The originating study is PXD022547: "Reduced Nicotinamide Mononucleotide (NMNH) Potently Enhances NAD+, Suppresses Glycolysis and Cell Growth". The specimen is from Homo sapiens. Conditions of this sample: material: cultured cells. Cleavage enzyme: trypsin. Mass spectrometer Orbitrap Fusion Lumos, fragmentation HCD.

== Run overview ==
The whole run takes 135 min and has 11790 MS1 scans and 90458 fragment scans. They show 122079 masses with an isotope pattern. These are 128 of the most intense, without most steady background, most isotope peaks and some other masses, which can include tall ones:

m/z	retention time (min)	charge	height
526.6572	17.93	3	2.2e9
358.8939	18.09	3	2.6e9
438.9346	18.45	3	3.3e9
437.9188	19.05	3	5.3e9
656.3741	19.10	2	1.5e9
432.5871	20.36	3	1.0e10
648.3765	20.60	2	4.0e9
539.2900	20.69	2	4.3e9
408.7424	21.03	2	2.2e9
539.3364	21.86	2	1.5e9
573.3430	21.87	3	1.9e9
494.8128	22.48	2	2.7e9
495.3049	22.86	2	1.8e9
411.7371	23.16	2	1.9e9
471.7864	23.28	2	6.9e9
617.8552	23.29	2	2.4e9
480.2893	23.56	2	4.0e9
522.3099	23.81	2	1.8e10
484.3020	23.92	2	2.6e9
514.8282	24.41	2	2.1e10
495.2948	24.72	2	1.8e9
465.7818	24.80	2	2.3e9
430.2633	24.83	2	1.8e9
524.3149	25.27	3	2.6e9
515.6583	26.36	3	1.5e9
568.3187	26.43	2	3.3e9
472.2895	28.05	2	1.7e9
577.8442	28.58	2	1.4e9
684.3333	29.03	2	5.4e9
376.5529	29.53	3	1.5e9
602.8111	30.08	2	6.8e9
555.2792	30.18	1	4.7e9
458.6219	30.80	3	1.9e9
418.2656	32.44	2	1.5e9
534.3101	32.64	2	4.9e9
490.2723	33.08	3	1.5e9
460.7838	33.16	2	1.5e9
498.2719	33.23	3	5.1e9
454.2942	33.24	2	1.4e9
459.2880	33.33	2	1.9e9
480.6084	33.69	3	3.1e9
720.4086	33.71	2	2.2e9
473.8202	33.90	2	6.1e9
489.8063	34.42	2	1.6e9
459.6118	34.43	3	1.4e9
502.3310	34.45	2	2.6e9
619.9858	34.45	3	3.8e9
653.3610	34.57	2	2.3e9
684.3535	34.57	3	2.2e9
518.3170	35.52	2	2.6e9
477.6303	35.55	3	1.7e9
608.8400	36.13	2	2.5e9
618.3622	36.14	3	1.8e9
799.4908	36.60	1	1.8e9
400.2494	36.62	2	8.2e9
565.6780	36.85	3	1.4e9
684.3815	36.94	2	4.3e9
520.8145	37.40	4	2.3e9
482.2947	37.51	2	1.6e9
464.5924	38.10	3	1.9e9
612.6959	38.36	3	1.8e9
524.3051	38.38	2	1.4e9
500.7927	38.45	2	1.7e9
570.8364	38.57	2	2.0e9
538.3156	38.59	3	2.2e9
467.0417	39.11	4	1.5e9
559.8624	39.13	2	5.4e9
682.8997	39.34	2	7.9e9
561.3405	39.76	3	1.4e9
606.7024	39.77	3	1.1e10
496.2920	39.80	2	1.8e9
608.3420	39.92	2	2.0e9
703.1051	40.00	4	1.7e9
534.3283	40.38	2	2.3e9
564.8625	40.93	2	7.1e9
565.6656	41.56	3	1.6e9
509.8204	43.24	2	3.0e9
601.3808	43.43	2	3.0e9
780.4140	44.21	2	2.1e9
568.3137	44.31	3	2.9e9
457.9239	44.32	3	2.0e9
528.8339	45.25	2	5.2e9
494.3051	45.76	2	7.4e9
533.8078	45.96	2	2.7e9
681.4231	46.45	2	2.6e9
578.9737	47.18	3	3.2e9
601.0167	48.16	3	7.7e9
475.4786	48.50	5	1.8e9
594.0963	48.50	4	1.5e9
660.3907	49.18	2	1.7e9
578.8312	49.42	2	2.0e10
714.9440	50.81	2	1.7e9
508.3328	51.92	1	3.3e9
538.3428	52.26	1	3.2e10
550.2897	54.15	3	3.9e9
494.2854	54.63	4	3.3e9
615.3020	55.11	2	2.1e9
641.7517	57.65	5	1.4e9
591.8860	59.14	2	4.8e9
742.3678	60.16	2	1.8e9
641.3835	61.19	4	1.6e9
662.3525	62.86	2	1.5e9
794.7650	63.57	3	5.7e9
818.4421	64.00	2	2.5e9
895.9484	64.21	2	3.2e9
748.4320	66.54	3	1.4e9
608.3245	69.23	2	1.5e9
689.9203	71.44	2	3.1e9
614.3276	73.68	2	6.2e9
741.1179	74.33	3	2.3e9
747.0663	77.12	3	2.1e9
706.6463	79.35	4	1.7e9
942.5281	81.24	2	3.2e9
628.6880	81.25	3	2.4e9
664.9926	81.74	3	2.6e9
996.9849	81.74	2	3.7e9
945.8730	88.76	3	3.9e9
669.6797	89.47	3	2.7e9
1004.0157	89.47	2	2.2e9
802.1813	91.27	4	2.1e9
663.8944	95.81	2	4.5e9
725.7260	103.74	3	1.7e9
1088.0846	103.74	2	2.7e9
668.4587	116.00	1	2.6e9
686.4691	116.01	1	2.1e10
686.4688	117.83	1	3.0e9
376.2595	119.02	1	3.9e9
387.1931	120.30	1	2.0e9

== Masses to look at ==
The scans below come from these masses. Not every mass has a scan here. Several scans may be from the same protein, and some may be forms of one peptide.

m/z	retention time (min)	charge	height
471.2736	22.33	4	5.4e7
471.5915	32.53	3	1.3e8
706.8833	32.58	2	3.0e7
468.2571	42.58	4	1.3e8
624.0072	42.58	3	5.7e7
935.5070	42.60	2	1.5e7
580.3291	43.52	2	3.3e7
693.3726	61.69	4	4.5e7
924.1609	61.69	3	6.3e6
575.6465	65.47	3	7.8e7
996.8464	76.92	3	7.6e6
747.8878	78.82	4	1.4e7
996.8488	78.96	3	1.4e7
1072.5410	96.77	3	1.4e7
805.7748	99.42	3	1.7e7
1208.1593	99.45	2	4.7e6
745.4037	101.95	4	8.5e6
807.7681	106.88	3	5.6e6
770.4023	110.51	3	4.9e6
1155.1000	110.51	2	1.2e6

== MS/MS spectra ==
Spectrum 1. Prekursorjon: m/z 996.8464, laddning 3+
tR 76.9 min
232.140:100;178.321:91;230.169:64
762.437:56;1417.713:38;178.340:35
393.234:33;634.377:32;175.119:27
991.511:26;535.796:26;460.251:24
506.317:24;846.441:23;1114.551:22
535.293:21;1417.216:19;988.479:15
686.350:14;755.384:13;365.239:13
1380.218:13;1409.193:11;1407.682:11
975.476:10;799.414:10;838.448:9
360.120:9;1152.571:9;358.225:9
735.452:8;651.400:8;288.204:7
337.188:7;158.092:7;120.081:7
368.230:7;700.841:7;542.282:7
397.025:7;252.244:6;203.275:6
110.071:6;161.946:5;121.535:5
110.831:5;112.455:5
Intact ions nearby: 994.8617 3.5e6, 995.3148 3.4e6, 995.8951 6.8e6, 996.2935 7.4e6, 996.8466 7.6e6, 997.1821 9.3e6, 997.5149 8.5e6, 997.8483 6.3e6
Proposed peptide: [TMT6plex]-YLQQPGC[Carbamidomethyl]LLVGTNMDNRLPLEN[Deamidated]GR
Certainty: high
Source protein: Glycerol-3-phosphate phosphatase (PGP, A6NDG6)
Interpreted peaks:
* 232.140 = y2+
* 230.169 = whole tag
* 762.437 = b4+
* 393.234 = b1+
* 634.377 = b3+
* 175.119 = y1+
* 535.796 = y9++ 13C
* 506.317 = b2+
* 535.293 = y9++
* 686.350 = y6+
* 365.239 = a1+
* 158.092 = y1-NH3+

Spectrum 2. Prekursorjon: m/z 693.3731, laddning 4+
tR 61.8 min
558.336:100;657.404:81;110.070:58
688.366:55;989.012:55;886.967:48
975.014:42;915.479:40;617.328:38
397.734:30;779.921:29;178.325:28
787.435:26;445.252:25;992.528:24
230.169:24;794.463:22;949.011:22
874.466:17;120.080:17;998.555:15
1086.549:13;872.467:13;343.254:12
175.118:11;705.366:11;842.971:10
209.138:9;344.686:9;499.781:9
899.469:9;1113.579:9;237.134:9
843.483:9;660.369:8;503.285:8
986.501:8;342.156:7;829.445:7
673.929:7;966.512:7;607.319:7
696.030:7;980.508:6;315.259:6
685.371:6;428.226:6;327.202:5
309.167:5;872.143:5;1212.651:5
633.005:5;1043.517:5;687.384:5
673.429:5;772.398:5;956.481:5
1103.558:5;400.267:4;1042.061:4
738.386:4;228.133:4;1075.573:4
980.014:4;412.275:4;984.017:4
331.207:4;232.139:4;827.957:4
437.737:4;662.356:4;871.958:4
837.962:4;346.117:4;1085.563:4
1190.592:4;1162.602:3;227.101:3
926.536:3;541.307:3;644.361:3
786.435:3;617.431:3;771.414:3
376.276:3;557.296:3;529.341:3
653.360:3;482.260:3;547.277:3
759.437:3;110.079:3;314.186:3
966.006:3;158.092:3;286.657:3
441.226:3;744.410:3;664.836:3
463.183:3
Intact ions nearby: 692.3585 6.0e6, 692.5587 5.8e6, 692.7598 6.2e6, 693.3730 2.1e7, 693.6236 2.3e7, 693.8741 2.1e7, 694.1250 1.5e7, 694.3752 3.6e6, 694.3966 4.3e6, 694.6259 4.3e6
Proposed peptide: [TMT6plex]-IC[Carbamidomethyl]NAVSPDK[TMT6plex]DVDGFHVINVGR
Certainty: very high
Source protein: Bifunctional methylenetetrahydrofolate dehydrogenase/cyclohydrolase, mitochondrial (MTHFD2, P13995)
Interpreted peaks:
* 558.336 = y5+
* 657.404 = y6+
* 110.070 = immonium H
* 688.366 = b4+
* 989.012 = b14++
* 886.967 = b12++
* 915.479 = b13++
* 617.328 = b3+
* 397.734 = y7++
* 779.921 = b10++
* 787.435 = b5+
* 445.252 = y4+
* 992.528 = y16++
* 230.169 = whole tag
* 794.463 = y7+
* 949.011 = y15++
* 874.466 = b6+
* 120.080 = immonium F
* 998.555 = y9+
* 1086.549 = b8+
* 343.254 = b1+
* 175.118 = y1+
* 705.366 = b15+++
* 842.971 = y13++
* 209.138 = internal HV-CO
* 499.781 = y9++
* 899.469 = internal PDK[TMT6plex]DVD
* 1113.579 = y10+
* 237.134 = internal HV
* 660.369 = a4+
* 503.285 = b2+
* 342.156 = internal GFH
* 829.445 = b11++
* 980.508 = b14-H2O++ 13C
* 315.259 = a1+
* 685.371 = internal PDK[TMT6plex]D
* 428.226 = y4-NH3+
* 327.202 = internal VIN
* 1212.651 = y11+
* 633.005 = y15+++
* 687.384 = internal DK[TMT6plex]DV
* 1042.061 = y17++
* 738.386 = b16+++
* 228.133 = internal IN
* 980.014 = b14-H2O++
* 984.017 = y16-NH3++
* 331.207 = y3+
* 232.139 = y2+
* 346.117 = internal C[Carbamidomethyl]NA
* 541.307 = y5-NH3+
* 557.296 = y10++
* 759.437 = a5+
* 314.186 = y3-NH3+
* 158.092 = y1-NH3+
* 441.226 = internal GFHV

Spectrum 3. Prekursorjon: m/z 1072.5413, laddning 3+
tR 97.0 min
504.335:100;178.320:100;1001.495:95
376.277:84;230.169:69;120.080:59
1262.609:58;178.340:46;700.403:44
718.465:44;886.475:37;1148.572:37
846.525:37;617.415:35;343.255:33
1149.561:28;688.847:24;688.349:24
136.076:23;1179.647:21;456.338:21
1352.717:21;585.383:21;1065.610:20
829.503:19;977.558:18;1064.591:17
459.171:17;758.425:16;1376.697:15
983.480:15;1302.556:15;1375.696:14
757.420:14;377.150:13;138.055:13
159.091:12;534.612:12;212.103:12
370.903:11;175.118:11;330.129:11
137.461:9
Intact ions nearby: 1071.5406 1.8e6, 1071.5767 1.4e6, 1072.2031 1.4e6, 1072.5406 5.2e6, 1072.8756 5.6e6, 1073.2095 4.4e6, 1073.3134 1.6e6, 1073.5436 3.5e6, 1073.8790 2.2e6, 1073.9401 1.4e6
Proposed peptide: no peptide assigned

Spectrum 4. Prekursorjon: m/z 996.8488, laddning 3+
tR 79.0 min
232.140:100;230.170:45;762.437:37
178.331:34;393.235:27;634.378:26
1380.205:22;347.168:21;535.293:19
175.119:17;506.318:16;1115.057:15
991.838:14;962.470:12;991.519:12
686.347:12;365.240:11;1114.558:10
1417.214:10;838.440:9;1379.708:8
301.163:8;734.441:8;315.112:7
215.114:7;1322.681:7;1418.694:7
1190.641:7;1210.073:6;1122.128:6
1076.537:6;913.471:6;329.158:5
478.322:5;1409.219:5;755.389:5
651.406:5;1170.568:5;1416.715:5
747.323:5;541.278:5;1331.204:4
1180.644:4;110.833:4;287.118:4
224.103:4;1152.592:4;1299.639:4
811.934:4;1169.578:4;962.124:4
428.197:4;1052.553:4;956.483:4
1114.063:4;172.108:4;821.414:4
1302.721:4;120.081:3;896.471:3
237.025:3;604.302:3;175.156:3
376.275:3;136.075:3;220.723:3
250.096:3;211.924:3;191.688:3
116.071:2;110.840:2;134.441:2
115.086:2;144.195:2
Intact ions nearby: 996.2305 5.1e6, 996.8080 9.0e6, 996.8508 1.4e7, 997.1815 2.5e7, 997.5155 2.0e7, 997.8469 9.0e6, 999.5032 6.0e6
The same precursor as scan 1, but 2 min later. The peaks in common include that scan's b1+, b2+, b3+, b4+, y1+, y2+, y6+ and y9++.
Proposed peptide: [TMT6plex]-YLQQPGC[Carbamidomethyl]LLVGTNMDNRLPLEN[Deamidated]GR
Certainty: high
Source protein: Glycerol-3-phosphate phosphatase (PGP, A6NDG6)
Interpreted peaks:
* 232.140 = y2+
* 230.170 = whole tag
* 762.437 = b4+
* 393.235 = b1+
* 634.378 = b3+
* 347.168 = y3+
* 535.293 = y9++
* 175.119 = y1+
* 506.318 = b2+
* 686.347 = y6+
* 365.240 = a1+
* 734.441 = a4+
* 315.112 = internal PGC[Carbamidomethyl]
* 215.114 = y2-NH3+
* 1076.537 = b7+
* 329.158 = y3-H2O+
* 478.322 = a2+
* 1169.578 = y21-NH3++
* 428.197 = internal PGC[Carbamidomethyl]L
* 1052.553 = y9-NH3+
* 1114.063 = y20++
* 1302.721 = b9+
* 136.075 = immonium Y

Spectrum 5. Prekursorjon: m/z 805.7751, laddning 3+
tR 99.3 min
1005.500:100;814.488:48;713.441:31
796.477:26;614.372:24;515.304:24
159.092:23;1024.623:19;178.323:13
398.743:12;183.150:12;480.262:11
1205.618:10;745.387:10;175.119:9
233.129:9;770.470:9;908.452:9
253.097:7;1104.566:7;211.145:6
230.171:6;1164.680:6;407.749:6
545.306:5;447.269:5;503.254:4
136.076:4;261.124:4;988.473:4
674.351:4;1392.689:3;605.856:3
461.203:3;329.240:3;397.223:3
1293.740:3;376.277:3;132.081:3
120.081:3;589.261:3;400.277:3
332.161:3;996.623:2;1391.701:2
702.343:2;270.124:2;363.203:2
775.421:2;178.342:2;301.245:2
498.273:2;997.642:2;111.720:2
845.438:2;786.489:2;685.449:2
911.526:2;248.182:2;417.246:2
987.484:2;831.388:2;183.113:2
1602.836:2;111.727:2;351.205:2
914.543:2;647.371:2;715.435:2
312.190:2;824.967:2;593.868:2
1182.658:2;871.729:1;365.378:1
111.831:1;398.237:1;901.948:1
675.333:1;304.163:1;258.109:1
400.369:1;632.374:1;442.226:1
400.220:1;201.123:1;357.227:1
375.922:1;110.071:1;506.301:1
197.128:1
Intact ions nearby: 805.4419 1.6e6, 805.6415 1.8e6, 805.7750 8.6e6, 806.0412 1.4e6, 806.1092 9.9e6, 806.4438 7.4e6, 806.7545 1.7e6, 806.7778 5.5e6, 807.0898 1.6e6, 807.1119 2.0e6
Proposed peptide: [TMT6plex]-VADVVTPLWTVPYAEQLER
Certainty: very high
Source protein: tRNA (uracil-5-)-methyltransferase homolog A (TRMT2A, Q8IZ69)
Interpreted peaks:
* 1005.500 = y8+
* 814.488 = b6+
* 713.441 = b5+
* 796.477 = b6-H2O+
* 614.372 = b4+
* 515.304 = b3+
* 159.092 = immonium W
* 1024.623 = b8+
* 183.150 = internal PL-CO
* 1205.618 = y10+
* 745.387 = y6+
* 175.119 = y1+
* 233.129 = internal PY-CO
* 908.452 = y7+
* 1104.566 = y9+
* 211.145 = internal PL
* 230.171 = whole tag
* 545.306 = y4+
* 503.254 = y8++
* 136.076 = immonium Y
* 261.124 = internal PY
* 988.473 = y8-NH3+
* 674.351 = y5+
* 461.203 = internal PYAE
* 329.240 = b1+
* 397.223 = internal PLW
* 1293.740 = b10-H2O+
* 589.261 = internal PYAEQ
* 400.277 = b2+
* 332.161 = internal PYA
* 1391.701 = y11+
* 702.343 = internal PYAEQL
* 301.245 = a1+
* 498.273 = internal TPLW
* 786.489 = a6+
* 685.449 = a5+
* 417.246 = y3+
* 987.484 = y8-H2O+
* 183.113 = internal VT-H2O
* 312.190 = internal TPL
* 304.163 = y2+
* 258.109 = internal EQ
* 400.220 = y3-NH3+
* 201.123 = internal VT
* 197.128 = internal VP

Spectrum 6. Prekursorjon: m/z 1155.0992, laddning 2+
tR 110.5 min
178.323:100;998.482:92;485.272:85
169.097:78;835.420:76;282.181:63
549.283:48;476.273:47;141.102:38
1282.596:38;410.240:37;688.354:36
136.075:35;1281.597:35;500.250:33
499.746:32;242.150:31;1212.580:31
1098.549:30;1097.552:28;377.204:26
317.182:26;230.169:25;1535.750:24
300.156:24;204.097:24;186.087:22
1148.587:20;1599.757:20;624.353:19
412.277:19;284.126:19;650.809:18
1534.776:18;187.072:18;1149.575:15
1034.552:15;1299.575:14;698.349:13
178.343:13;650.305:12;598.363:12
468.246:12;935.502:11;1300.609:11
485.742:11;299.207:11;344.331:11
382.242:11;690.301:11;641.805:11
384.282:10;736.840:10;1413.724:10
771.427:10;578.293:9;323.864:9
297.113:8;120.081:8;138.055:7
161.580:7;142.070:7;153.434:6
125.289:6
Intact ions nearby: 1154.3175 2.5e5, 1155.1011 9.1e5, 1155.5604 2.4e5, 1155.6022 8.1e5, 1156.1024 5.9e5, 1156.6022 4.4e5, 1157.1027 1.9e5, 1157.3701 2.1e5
Proposed peptide: [TMT6plex]-M[Oxidation]VPDFYVDSIADLLPALQG
Certainty: very high
Source protein: Glycerol-3-phosphate phosphatase (PGP, A6NDG6)
Interpreted peaks:
* 998.482 = b6+
* 485.272 = y5+
* 835.420 = b5+
* 282.181 = internal LPA
* 476.273 = b2+
* 1282.596 = b9-H2O+ 13C
* 410.240 = internal PALQ
* 688.354 = b4+
* 136.075 = immonium Y
* 1281.597 = b9-H2O+
* 1212.580 = b8+
* 1098.549 = b7+ 13C
* 1097.552 = b7+
* 377.204 = b1+
* 317.182 = y3+
* 230.169 = whole tag
* 300.156 = y3-NH3+
* 204.097 = y2+
* 186.087 = y2-H2O+
* 1148.587 = b8-CH4SO+
* 624.353 = b4-CH4SO+
* 412.277 = b2-CH4SO+
* 187.072 = y2-NH3+
* 468.246 = y5-NH3+
* 771.427 = b5-CH4SO+
* 120.081 = immonium F

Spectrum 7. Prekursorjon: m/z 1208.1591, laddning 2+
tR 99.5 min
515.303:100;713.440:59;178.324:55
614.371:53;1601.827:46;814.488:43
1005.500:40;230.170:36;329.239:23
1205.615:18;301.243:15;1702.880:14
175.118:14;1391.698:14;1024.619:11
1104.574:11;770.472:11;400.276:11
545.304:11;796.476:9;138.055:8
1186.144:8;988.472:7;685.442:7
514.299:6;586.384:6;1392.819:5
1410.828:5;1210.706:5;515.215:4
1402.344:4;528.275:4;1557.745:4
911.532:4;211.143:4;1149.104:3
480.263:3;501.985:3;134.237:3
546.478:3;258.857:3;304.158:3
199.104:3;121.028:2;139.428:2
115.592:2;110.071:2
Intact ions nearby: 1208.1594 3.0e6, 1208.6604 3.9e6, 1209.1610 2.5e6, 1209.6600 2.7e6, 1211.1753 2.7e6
The same neutral mass as scan 5, at another charge and at about the same time. Recurring here: scan 5's b8+, y1+, y2+, y4+, y8+, y9+, y10+ and y11+.
Proposed peptide: [TMT6plex]-VADVVTPLWTVPYAEQLER
Certainty: very high
Source protein: tRNA (uracil-5-)-methyltransferase homolog A (TRMT2A, Q8IZ69)
Interpreted peaks:
* 515.303 = b3+
* 713.440 = b5+
* 614.371 = b4+
* 1601.827 = y13+
* 814.488 = b6+
* 1005.500 = y8+
* 230.170 = whole tag
* 329.239 = b1+
* 1205.615 = y10+
* 301.243 = a1+
* 1702.880 = y14+
* 175.118 = y1+
* 1391.698 = y11+
* 1024.619 = b8+
* 1104.574 = y9+
* 400.276 = b2+
* 545.304 = y4+
* 796.476 = b6-H2O+
* 988.472 = y8-NH3+
* 685.442 = a5+
* 1392.819 = b11-H2O+
* 1410.828 = b11+
* 1210.706 = b9+
* 528.275 = y4-NH3+
* 911.532 = b7+
* 211.143 = internal PL
* 304.158 = y2+

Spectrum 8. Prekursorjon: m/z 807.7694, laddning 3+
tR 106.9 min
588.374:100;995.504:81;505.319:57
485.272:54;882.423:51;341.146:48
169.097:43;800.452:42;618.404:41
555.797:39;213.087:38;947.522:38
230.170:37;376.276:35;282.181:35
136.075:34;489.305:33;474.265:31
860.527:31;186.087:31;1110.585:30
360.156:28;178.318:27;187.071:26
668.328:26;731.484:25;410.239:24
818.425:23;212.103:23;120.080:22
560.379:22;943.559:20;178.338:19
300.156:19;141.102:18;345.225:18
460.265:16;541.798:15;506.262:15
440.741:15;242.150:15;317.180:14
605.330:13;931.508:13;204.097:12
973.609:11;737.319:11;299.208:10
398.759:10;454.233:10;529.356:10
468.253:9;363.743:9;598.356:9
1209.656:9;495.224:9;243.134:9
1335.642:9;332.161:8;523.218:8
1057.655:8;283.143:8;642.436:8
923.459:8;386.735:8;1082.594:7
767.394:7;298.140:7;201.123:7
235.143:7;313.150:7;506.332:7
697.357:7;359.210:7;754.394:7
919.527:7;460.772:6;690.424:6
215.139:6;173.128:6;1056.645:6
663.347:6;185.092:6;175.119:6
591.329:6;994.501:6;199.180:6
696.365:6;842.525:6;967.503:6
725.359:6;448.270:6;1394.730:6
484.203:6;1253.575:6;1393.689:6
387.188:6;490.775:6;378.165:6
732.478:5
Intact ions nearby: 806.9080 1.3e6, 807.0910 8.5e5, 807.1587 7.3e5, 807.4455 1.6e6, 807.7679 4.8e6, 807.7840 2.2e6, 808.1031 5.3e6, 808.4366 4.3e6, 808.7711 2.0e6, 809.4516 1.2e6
Compared with scan 6, the neutral mass is about 112.10 Da heavier. The peaks in common include that scan's y2+, y3+ and y5+. Moved by the same mass: that scan's b1+ to 489.305 (b2+ here), b2+ to 588.374 (b3+ here), b4+ to 800.452 (b5+ here), b5+ to 947.522 (b6+ here), b6+ to 1110.585 (b7+ here).
Proposed peptide: K[TMT6plex]MVPDFYVDSIADLLPALQG
Certainty: very high
Source protein: Glycerol-3-phosphate phosphatase (PGP, A6NDG6)
Interpreted peaks:
* 588.374 = b3+
* 485.272 = y5+
* 800.452 = b5+
* 555.797 = b7++
* 947.522 = b6+
* 230.170 = whole tag
* 282.181 = internal LPA
* 136.075 = immonium Y
* 489.305 = b2+
* 474.265 = b6++
* 186.087 = y2-H2O+
* 1110.585 = b7+
* 360.156 = internal PDF
* 187.071 = y2-NH3+
* 410.239 = internal PALQ
* 120.080 = immonium F
* 560.379 = a3+
* 300.156 = y3-NH3+
* 317.180 = y3+
* 605.330 = b8++
* 204.097 = y2+
* 737.319 = internal PDFYVD
* 598.356 = y6+
* 1209.656 = b8+
* 523.218 = internal PDFY
* 1082.594 = a7+
* 697.357 = b10-H2O++
* 754.394 = b11-NH3++
* 919.527 = a6+
* 387.188 = internal DSIA
* 378.165 = internal YVD

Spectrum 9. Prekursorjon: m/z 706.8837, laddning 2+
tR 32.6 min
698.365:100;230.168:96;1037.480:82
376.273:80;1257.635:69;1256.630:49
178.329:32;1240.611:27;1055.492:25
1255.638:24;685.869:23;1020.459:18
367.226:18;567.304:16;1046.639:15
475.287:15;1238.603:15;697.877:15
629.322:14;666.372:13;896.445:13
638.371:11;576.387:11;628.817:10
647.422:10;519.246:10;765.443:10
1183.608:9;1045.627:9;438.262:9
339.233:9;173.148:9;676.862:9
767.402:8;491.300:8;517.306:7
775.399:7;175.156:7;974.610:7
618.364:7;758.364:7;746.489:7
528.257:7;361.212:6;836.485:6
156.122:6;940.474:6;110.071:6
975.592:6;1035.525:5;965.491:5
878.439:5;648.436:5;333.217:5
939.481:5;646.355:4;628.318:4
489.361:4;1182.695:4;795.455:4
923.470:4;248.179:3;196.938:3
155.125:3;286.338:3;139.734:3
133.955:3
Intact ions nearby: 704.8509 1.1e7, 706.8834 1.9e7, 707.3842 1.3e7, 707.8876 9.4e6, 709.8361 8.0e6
Proposed peptide: [TMT6plex]-MREEFDK[TMT6plex]
Certainty: very high
Source protein: Cleavage and polyadenylation specificity factor subunit 5 (NUDT21, O43809)
Interpreted peaks:
* 698.365 = parent-NH3++
* 230.168 = whole tag
* 1037.480 = b6+
* 376.273 = y1+
* 1020.459 = b6-NH3+
* 697.877 = parent-H2O++
* 629.322 = b3-NH3+
* 896.445 = y5+
* 638.371 = y3+
* 519.246 = b6++
* 767.402 = y4+
* 491.300 = y2+
* 517.306 = b2+
* 775.399 = b4+
* 618.364 = a3+
* 758.364 = b4-NH3+
* 361.212 = b1+
* 1035.525 = y6-NH3+
* 878.439 = y5-H2O+
* 333.217 = a1+
* 646.355 = b3+
Probable second peptide in the scan: [TMT6plex]-HAEVVASIK[TMT6plex], charge 2, m/z 706.44; its peaks: b2+ 438.262, b3+ 567.304, y3+ 576.387, y4+ 647.422, b4+ 666.372, y5+ 746.489, b5+ 765.443

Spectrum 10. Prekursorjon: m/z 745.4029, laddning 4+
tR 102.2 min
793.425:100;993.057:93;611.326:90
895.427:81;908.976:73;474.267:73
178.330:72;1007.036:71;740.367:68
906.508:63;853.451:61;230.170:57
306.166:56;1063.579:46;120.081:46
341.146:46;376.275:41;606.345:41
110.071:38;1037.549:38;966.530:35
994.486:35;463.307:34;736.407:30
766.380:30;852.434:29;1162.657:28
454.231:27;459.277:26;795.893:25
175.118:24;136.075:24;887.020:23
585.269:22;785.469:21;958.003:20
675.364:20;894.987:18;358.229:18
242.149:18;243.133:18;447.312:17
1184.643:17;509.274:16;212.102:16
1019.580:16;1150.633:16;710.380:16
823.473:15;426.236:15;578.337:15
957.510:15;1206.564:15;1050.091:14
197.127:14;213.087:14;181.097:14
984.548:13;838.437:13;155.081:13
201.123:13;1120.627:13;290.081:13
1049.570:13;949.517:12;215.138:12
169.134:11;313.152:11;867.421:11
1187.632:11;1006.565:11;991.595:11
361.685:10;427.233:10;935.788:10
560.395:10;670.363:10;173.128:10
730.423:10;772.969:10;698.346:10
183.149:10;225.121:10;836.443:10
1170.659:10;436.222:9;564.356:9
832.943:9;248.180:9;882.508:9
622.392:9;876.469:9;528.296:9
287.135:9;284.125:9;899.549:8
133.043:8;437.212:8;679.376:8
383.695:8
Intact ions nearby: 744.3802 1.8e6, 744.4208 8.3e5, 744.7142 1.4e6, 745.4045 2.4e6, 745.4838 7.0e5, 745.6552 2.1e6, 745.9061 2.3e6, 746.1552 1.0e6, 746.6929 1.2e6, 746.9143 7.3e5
Proposed peptide: [TMT6plex]-QTFC[Carbamidomethyl]EVPDLDRIIPVLLEHGLER
Certainty: very high
Source protein: DNA ligase 1 (LIG1, P18858)
Interpreted peaks:
* 993.057 = y17++
* 611.326 = y5+
* 908.976 = b13++
* 474.267 = y4+
* 1007.036 = b15++
* 740.367 = y6+
* 853.451 = y7+
* 230.170 = whole tag
* 306.166 = y5++
* 1063.579 = b16++
* 120.081 = immonium F
* 606.345 = b3+
* 110.071 = immonium H
* 966.530 = y8+
* 994.486 = b6+
* 766.380 = b4+
* 852.434 = b12++
* 1162.657 = y10+
* 459.277 = b2+
* 795.893 = b11++
* 175.118 = y1+
* 887.020 = y15++
* 958.003 = b14++ 13C
* 358.229 = b1+
* 243.133 = internal LE
* 1184.643 = b18++
* 710.380 = internal PDLDRI
* 957.510 = b14++
* 1206.564 = b8+
* 197.127 = internal VP
* 213.087 = internal PD
* 984.548 = y17-NH3++
* 290.081 = internal C[Carbamidomethyl]E
* 949.517 = y8-NH3+
* 215.138 = internal LE-CO
* 169.134 = internal VP-CO
* 361.685 = y6-H2O++
* 427.233 = y7++
* 772.969 = y13++
* 225.121 = internal LE-H2O
* 287.135 = y2-NH3+
* 133.043 = immonium C(cam)
* 437.212 = internal LEHG

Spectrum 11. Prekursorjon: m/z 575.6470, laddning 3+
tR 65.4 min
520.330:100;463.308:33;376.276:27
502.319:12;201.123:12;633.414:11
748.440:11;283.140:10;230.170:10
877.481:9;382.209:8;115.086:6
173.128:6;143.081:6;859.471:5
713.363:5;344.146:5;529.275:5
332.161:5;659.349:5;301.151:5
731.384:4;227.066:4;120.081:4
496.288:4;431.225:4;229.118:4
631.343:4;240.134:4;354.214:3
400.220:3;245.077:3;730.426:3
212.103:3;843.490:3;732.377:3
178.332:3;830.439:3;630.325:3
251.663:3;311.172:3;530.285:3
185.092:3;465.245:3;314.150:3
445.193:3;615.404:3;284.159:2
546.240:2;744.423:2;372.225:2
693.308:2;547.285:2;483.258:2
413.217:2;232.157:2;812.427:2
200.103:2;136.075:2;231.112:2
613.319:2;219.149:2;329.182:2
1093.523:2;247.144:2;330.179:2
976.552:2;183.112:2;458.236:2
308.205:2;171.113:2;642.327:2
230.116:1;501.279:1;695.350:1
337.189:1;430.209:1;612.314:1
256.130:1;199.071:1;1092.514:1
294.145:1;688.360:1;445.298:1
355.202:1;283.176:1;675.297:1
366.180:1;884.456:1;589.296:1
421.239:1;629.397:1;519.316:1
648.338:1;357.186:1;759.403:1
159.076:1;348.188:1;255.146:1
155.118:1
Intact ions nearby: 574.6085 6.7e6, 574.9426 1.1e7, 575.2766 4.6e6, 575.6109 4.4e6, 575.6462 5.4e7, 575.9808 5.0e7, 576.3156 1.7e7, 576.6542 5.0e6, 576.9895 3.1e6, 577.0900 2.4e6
Proposed peptide: unidentified

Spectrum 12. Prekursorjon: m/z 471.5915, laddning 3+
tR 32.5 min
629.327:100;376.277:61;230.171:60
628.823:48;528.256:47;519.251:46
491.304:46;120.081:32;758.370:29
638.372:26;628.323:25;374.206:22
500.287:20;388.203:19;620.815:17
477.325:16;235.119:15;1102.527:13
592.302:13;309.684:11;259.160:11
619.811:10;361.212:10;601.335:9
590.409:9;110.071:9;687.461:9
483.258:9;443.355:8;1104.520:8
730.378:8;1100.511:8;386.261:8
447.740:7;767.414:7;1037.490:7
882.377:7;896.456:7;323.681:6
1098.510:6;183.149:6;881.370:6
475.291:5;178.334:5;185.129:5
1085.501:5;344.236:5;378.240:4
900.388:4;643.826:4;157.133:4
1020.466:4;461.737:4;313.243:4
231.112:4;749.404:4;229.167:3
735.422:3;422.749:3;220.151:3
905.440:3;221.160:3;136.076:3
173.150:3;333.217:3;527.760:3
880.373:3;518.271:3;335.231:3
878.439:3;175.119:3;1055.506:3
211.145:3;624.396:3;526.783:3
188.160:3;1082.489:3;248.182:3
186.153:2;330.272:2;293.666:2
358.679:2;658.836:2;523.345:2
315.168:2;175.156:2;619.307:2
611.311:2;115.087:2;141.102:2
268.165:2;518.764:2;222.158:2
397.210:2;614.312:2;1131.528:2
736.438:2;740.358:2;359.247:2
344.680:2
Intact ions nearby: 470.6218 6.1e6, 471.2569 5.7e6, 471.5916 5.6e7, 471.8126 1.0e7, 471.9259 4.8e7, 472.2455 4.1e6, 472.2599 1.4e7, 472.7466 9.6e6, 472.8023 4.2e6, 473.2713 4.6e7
The same neutral mass as scan 9, in a different charge state and at about the same time. Shared peaks include that scan's b1+, b6+, b6++, y1+, y2+, y3+, y4+ and y5+.
Proposed peptide: [TMT6plex]-MREEFDK[TMT6plex]
Certainty: very high
Source protein: Cleavage and polyadenylation specificity factor subunit 5 (NUDT21, O43809)
Interpreted peaks:
* 629.327 = b3-NH3+
* 376.277 = y1+
* 230.171 = whole tag
* 519.251 = b6++
* 491.304 = y2+
* 120.081 = immonium F
* 758.370 = b4-NH3+
* 638.372 = y3+
* 500.287 = b2-NH3+
* 388.203 = b4++
* 259.160 = b2++
* 361.212 = b1+
* 767.414 = y4+
* 1037.490 = b6+
* 896.456 = y5+
* 323.681 = b3++
* 1020.466 = b6-NH3+
* 461.737 = b5++
* 749.404 = y4-H2O+
* 905.440 = b5-NH3+
* 333.217 = a1+
* 518.271 = y6-NH3++
* 878.439 = y5-H2O+
* 526.783 = y6++
* 315.168 = b3-NH3++
* 359.247 = y1-NH3+

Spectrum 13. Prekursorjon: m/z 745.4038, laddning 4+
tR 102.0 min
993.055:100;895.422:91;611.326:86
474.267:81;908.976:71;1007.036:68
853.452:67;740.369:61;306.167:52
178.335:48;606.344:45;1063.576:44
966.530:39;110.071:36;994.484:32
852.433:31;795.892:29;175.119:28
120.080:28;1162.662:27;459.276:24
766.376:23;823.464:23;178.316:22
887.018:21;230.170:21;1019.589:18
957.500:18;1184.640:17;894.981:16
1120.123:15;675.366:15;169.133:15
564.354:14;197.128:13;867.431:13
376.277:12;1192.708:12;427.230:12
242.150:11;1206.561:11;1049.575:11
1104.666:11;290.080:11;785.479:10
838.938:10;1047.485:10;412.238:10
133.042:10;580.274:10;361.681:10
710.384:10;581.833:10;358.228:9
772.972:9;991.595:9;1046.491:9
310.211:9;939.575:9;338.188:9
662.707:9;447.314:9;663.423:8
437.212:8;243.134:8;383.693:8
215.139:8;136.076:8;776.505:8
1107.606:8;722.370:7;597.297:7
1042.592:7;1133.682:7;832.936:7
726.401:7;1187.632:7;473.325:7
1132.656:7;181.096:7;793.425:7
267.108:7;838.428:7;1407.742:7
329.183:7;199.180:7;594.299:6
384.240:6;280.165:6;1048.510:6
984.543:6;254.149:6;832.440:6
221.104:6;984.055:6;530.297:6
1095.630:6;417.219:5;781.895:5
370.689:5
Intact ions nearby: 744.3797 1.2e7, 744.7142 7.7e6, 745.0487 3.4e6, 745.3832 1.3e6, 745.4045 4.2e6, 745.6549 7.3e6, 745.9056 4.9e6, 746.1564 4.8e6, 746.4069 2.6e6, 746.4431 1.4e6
The same precursor as scan 10 and at about the same time. Recurring here: scan 10's y6+, y7+, y7++, y8+, y10+, y13++, y15++ and y17++.
Proposed peptide: [TMT6plex]-QTFC[Carbamidomethyl]EVPDLDRIIPVLLEHGLER
Certainty: very high
Source protein: DNA ligase 1 (LIG1, P18858)
Interpreted peaks:
* 993.055 = y17++
* 895.422 = b5+
* 611.326 = y5+
* 474.267 = y4+
* 908.976 = b13++
* 1007.036 = b15++
* 853.452 = y7+
* 740.369 = y6+
* 306.167 = y5++
* 606.344 = b3+
* 1063.576 = b16++
* 966.530 = y8+
* 110.071 = immonium H
* 994.484 = b6+
* 852.433 = b12++
* 795.892 = b11++
* 175.119 = y1+
* 120.080 = immonium F
* 1162.662 = y10+
* 459.276 = b2+
* 766.376 = b4+
* 887.018 = y15++
* 230.170 = whole tag
* 957.500 = b14++
* 1184.640 = b18++
* 1120.123 = b17++
* 169.133 = internal VP-CO
* 197.128 = internal VP
* 427.230 = y7++
* 1206.561 = b8+
* 290.080 = internal C[Carbamidomethyl]E
* 133.042 = immonium C(cam)
* 361.681 = y6-H2O++
* 710.384 = internal PDLDRI
* 581.833 = y10++
* 358.228 = b1+
* 772.972 = y13++
* 310.211 = internal IPV
* 437.212 = internal LEHG
* 243.134 = internal LE
* 215.139 = internal LE-CO
* 597.297 = internal PDLDR
* 1042.592 = y18++
* 267.108 = internal EH
* 594.299 = y5-NH3+
* 984.543 = y17-NH3++
* 984.055 = y17-H2O++
* 370.689 = y6++

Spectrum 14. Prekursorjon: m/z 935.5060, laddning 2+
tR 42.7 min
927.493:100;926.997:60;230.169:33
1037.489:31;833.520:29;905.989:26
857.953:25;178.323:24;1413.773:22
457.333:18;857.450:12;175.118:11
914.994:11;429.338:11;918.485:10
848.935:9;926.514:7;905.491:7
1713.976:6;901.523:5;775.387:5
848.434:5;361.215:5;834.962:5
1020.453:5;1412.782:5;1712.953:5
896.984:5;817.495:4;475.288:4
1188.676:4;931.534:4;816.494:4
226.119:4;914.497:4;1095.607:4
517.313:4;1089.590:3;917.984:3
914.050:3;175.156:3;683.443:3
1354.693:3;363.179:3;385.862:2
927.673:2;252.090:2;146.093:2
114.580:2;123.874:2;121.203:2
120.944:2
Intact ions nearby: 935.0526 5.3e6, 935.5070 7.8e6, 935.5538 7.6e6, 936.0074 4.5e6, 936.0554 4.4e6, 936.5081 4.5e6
Against scan 9, the neutral mass is about 457.24 Da heavier. The peaks in common include that scan's b1+, b2+, b4+ and b6+. Moved by the same mass: that scan's y1+ to 833.520 (y5+ here), y3+ to 1095.607 (y7+ here).
Proposed peptide: [TMT6plex]-MREEFDK[TMT6plex]IGMR
Certainty: very high
Source protein: Cleavage and polyadenylation specificity factor subunit 5 (NUDT21, O43809)
Interpreted peaks:
* 927.493 = parent-NH3++ 13C
* 926.997 = parent-NH3++
* 230.169 = whole tag
* 1037.489 = b6+
* 833.520 = y5+
* 175.118 = y1+
* 926.514 = parent-H2O++
* 775.387 = b4+
* 361.215 = b1+
* 1020.453 = b6-NH3+
* 931.534 = y6-NH3+
* 816.494 = y5-NH3+
* 1095.607 = y7+
* 517.313 = b2+
* 363.179 = y3+

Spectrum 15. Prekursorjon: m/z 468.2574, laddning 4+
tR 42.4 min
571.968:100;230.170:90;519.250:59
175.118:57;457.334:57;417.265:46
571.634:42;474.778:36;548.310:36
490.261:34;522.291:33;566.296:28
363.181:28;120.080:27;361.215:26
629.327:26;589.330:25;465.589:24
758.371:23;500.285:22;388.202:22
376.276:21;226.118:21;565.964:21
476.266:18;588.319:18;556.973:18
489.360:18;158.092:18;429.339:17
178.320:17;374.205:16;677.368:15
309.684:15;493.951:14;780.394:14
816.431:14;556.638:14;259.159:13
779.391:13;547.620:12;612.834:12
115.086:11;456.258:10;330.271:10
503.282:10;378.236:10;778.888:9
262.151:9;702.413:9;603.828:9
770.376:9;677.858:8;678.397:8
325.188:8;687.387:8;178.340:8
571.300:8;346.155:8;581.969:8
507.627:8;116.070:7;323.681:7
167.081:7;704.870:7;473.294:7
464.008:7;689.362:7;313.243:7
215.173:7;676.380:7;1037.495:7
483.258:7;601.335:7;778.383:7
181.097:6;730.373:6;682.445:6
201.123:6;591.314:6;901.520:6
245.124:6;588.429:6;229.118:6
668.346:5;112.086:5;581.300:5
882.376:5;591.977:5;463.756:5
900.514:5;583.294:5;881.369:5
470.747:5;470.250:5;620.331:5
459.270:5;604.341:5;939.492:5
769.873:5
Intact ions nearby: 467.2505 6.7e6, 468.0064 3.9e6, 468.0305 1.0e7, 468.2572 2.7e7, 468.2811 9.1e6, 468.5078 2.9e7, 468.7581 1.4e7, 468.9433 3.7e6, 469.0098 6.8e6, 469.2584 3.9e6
Same neutral mass as scan 14, at another charge and at about the same time. Recurring here: scan 14's b6+, y1+ and y3+.
Proposed peptide: [TMT6plex]-MREEFDK[TMT6plex]IGMR
Certainty: very high
Source protein: Cleavage and polyadenylation specificity factor subunit 5 (NUDT21, O43809)
Interpreted peaks:
* 230.170 = whole tag
* 519.250 = b6++
* 175.118 = y1+
* 417.265 = y5++
* 474.778 = y6++
* 548.310 = y7++
* 522.291 = b9+++
* 363.181 = y3+
* 120.080 = immonium F
* 629.327 = b3-NH3+
* 465.589 = b7+++
* 758.371 = b4-NH3+
* 500.285 = b2-NH3+
* 388.202 = b4++
* 476.266 = y4+
* 158.092 = y1-NH3+
* 259.159 = b2++
* 612.834 = y8++
* 503.282 = b8+++
* 603.828 = y8-H2O++
* 346.155 = y3-NH3+
* 323.681 = b3++
* 464.008 = parent-H2O++++ 13C
* 689.362 = b7-NH3++
* 1037.495 = b6+
* 668.346 = y9-H2O++
* 112.086 = immonium R-NH3
* 463.756 = parent-H2O++++

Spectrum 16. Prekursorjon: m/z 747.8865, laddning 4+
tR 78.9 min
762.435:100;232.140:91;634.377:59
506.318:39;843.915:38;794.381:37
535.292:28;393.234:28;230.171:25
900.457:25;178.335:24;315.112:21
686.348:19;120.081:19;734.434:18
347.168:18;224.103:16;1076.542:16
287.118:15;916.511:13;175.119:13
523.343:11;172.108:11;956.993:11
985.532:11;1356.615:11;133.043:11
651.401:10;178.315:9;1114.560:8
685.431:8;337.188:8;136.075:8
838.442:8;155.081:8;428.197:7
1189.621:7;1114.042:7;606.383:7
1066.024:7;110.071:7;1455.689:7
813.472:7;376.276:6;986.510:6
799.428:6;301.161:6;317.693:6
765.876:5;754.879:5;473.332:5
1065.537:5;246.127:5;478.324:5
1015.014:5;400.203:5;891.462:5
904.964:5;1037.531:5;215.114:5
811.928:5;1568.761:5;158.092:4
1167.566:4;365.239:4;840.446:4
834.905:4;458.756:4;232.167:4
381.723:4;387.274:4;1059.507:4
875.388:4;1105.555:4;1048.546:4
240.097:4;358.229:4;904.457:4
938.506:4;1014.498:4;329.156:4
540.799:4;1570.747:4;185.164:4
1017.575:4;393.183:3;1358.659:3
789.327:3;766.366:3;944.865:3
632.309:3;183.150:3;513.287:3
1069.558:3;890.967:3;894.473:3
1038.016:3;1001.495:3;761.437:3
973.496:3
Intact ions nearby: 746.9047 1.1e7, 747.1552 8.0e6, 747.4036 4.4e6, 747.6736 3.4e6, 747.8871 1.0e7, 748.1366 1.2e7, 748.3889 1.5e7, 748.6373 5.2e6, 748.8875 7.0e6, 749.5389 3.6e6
The same neutral mass as scan 1, at another charge, but 2 min later. The peaks in common include scan 1's b1+, b2+, b3+, b4+, y1+, y2+, y6+ and y9++.
Proposed peptide: [TMT6plex]-YLQQPGC[Carbamidomethyl]LLVGTNMDNRLPLEN[Deamidated]GR
Certainty: very high
Source protein: Glycerol-3-phosphate phosphatase (PGP, A6NDG6)
Interpreted peaks:
* 762.435 = b4+
* 232.140 = y2+
* 634.377 = b3+
* 506.318 = b2+
* 843.915 = y15++
* 794.381 = y14++
* 535.292 = y9++
* 393.234 = b1+
* 230.171 = whole tag
* 900.457 = y16++
* 315.112 = internal PGC[Carbamidomethyl]
* 686.348 = y6+
* 347.168 = y3+
* 1076.542 = b7+
* 916.511 = b6+
* 175.119 = y1+
* 956.993 = y17++
* 133.043 = immonium C(cam)
* 136.075 = immonium Y
* 155.081 = internal PG
* 428.197 = internal PGC[Carbamidomethyl]L
* 1189.621 = b8+
* 1114.042 = y20++
* 606.383 = a3+
* 799.428 = y7+
* 765.876 = y13++
* 1065.537 = y19++
* 478.324 = a2+
* 891.462 = y16-H2O++
* 215.114 = y2-NH3+
* 158.092 = y1-NH3+
* 1167.566 = y10-NH3+
* 365.239 = a1+
* 834.905 = y15-H2O++
* 1059.507 = b7-NH3+
* 1048.546 = a7+
* 938.506 = y8-NH3+
* 329.156 = y3-H2O+
* 1570.747 = y14-NH3+

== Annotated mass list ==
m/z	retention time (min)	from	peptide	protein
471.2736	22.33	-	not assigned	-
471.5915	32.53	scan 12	[TMT6plex]-MREEFDK[TMT6plex]	NUDT21
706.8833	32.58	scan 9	[TMT6plex]-MREEFDK[TMT6plex]	NUDT21
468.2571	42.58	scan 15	[TMT6plex]-MREEFDK[TMT6plex]IGMR	NUDT21
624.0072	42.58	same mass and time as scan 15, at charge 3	[TMT6plex]-MREEFDK[TMT6plex]IGMR	NUDT21
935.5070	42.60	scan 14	[TMT6plex]-MREEFDK[TMT6plex]IGMR	NUDT21
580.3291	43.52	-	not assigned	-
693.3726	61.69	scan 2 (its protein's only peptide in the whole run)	[TMT6plex]-IC[Carbamidomethyl]NAVSPDK[TMT6plex]DVDGFHVINVGR	MTHFD2 (rests on one peptide)
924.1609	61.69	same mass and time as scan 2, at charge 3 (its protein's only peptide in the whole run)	[TMT6plex]-IC[Carbamidomethyl]NAVSPDK[TMT6plex]DVDGFHVINVGR	MTHFD2 (rests on one peptide)
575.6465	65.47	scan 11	not assigned	-
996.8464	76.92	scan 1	[TMT6plex]-YLQQPGC[Carbamidomethyl]LLVGTNMDNRLPLEN[Deamidated]GR	PGP
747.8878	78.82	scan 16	[TMT6plex]-YLQQPGC[Carbamidomethyl]LLVGTNMDNRLPLEN[Deamidated]GR	PGP
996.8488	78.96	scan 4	[TMT6plex]-YLQQPGC[Carbamidomethyl]LLVGTNMDNRLPLEN[Deamidated]GR	PGP
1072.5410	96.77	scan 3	not assigned	-
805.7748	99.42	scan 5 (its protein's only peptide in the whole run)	[TMT6plex]-VADVVTPLWTVPYAEQLER	TRMT2A (rests on one peptide)
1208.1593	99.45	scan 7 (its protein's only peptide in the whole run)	[TMT6plex]-VADVVTPLWTVPYAEQLER	TRMT2A (rests on one peptide)
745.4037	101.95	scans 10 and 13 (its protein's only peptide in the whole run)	[TMT6plex]-QTFC[Carbamidomethyl]EVPDLDRIIPVLLEHGLER	LIG1 (rests on one peptide)
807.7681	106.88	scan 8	K[TMT6plex]MVPDFYVDSIADLLPALQG	PGP
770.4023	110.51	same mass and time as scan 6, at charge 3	[TMT6plex]-M[Oxidation]VPDFYVDSIADLLPALQG	PGP
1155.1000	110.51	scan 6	[TMT6plex]-M[Oxidation]VPDFYVDSIADLLPALQG	PGP

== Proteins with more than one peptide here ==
- Scans 1, 4, 6, 8 and 16: 3 peptides of Glycerol-3-phosphate phosphatase (PGP, A6NDG6). These scans cover residues 187-210 and 302-321 of its 321 residues.
- Scans 9, 12, 14 and 15: 2 peptides of Cleavage and polyadenylation specificity factor subunit 5 (NUDT21, O43809). These scans cover residues 67-77 of its 227 residues.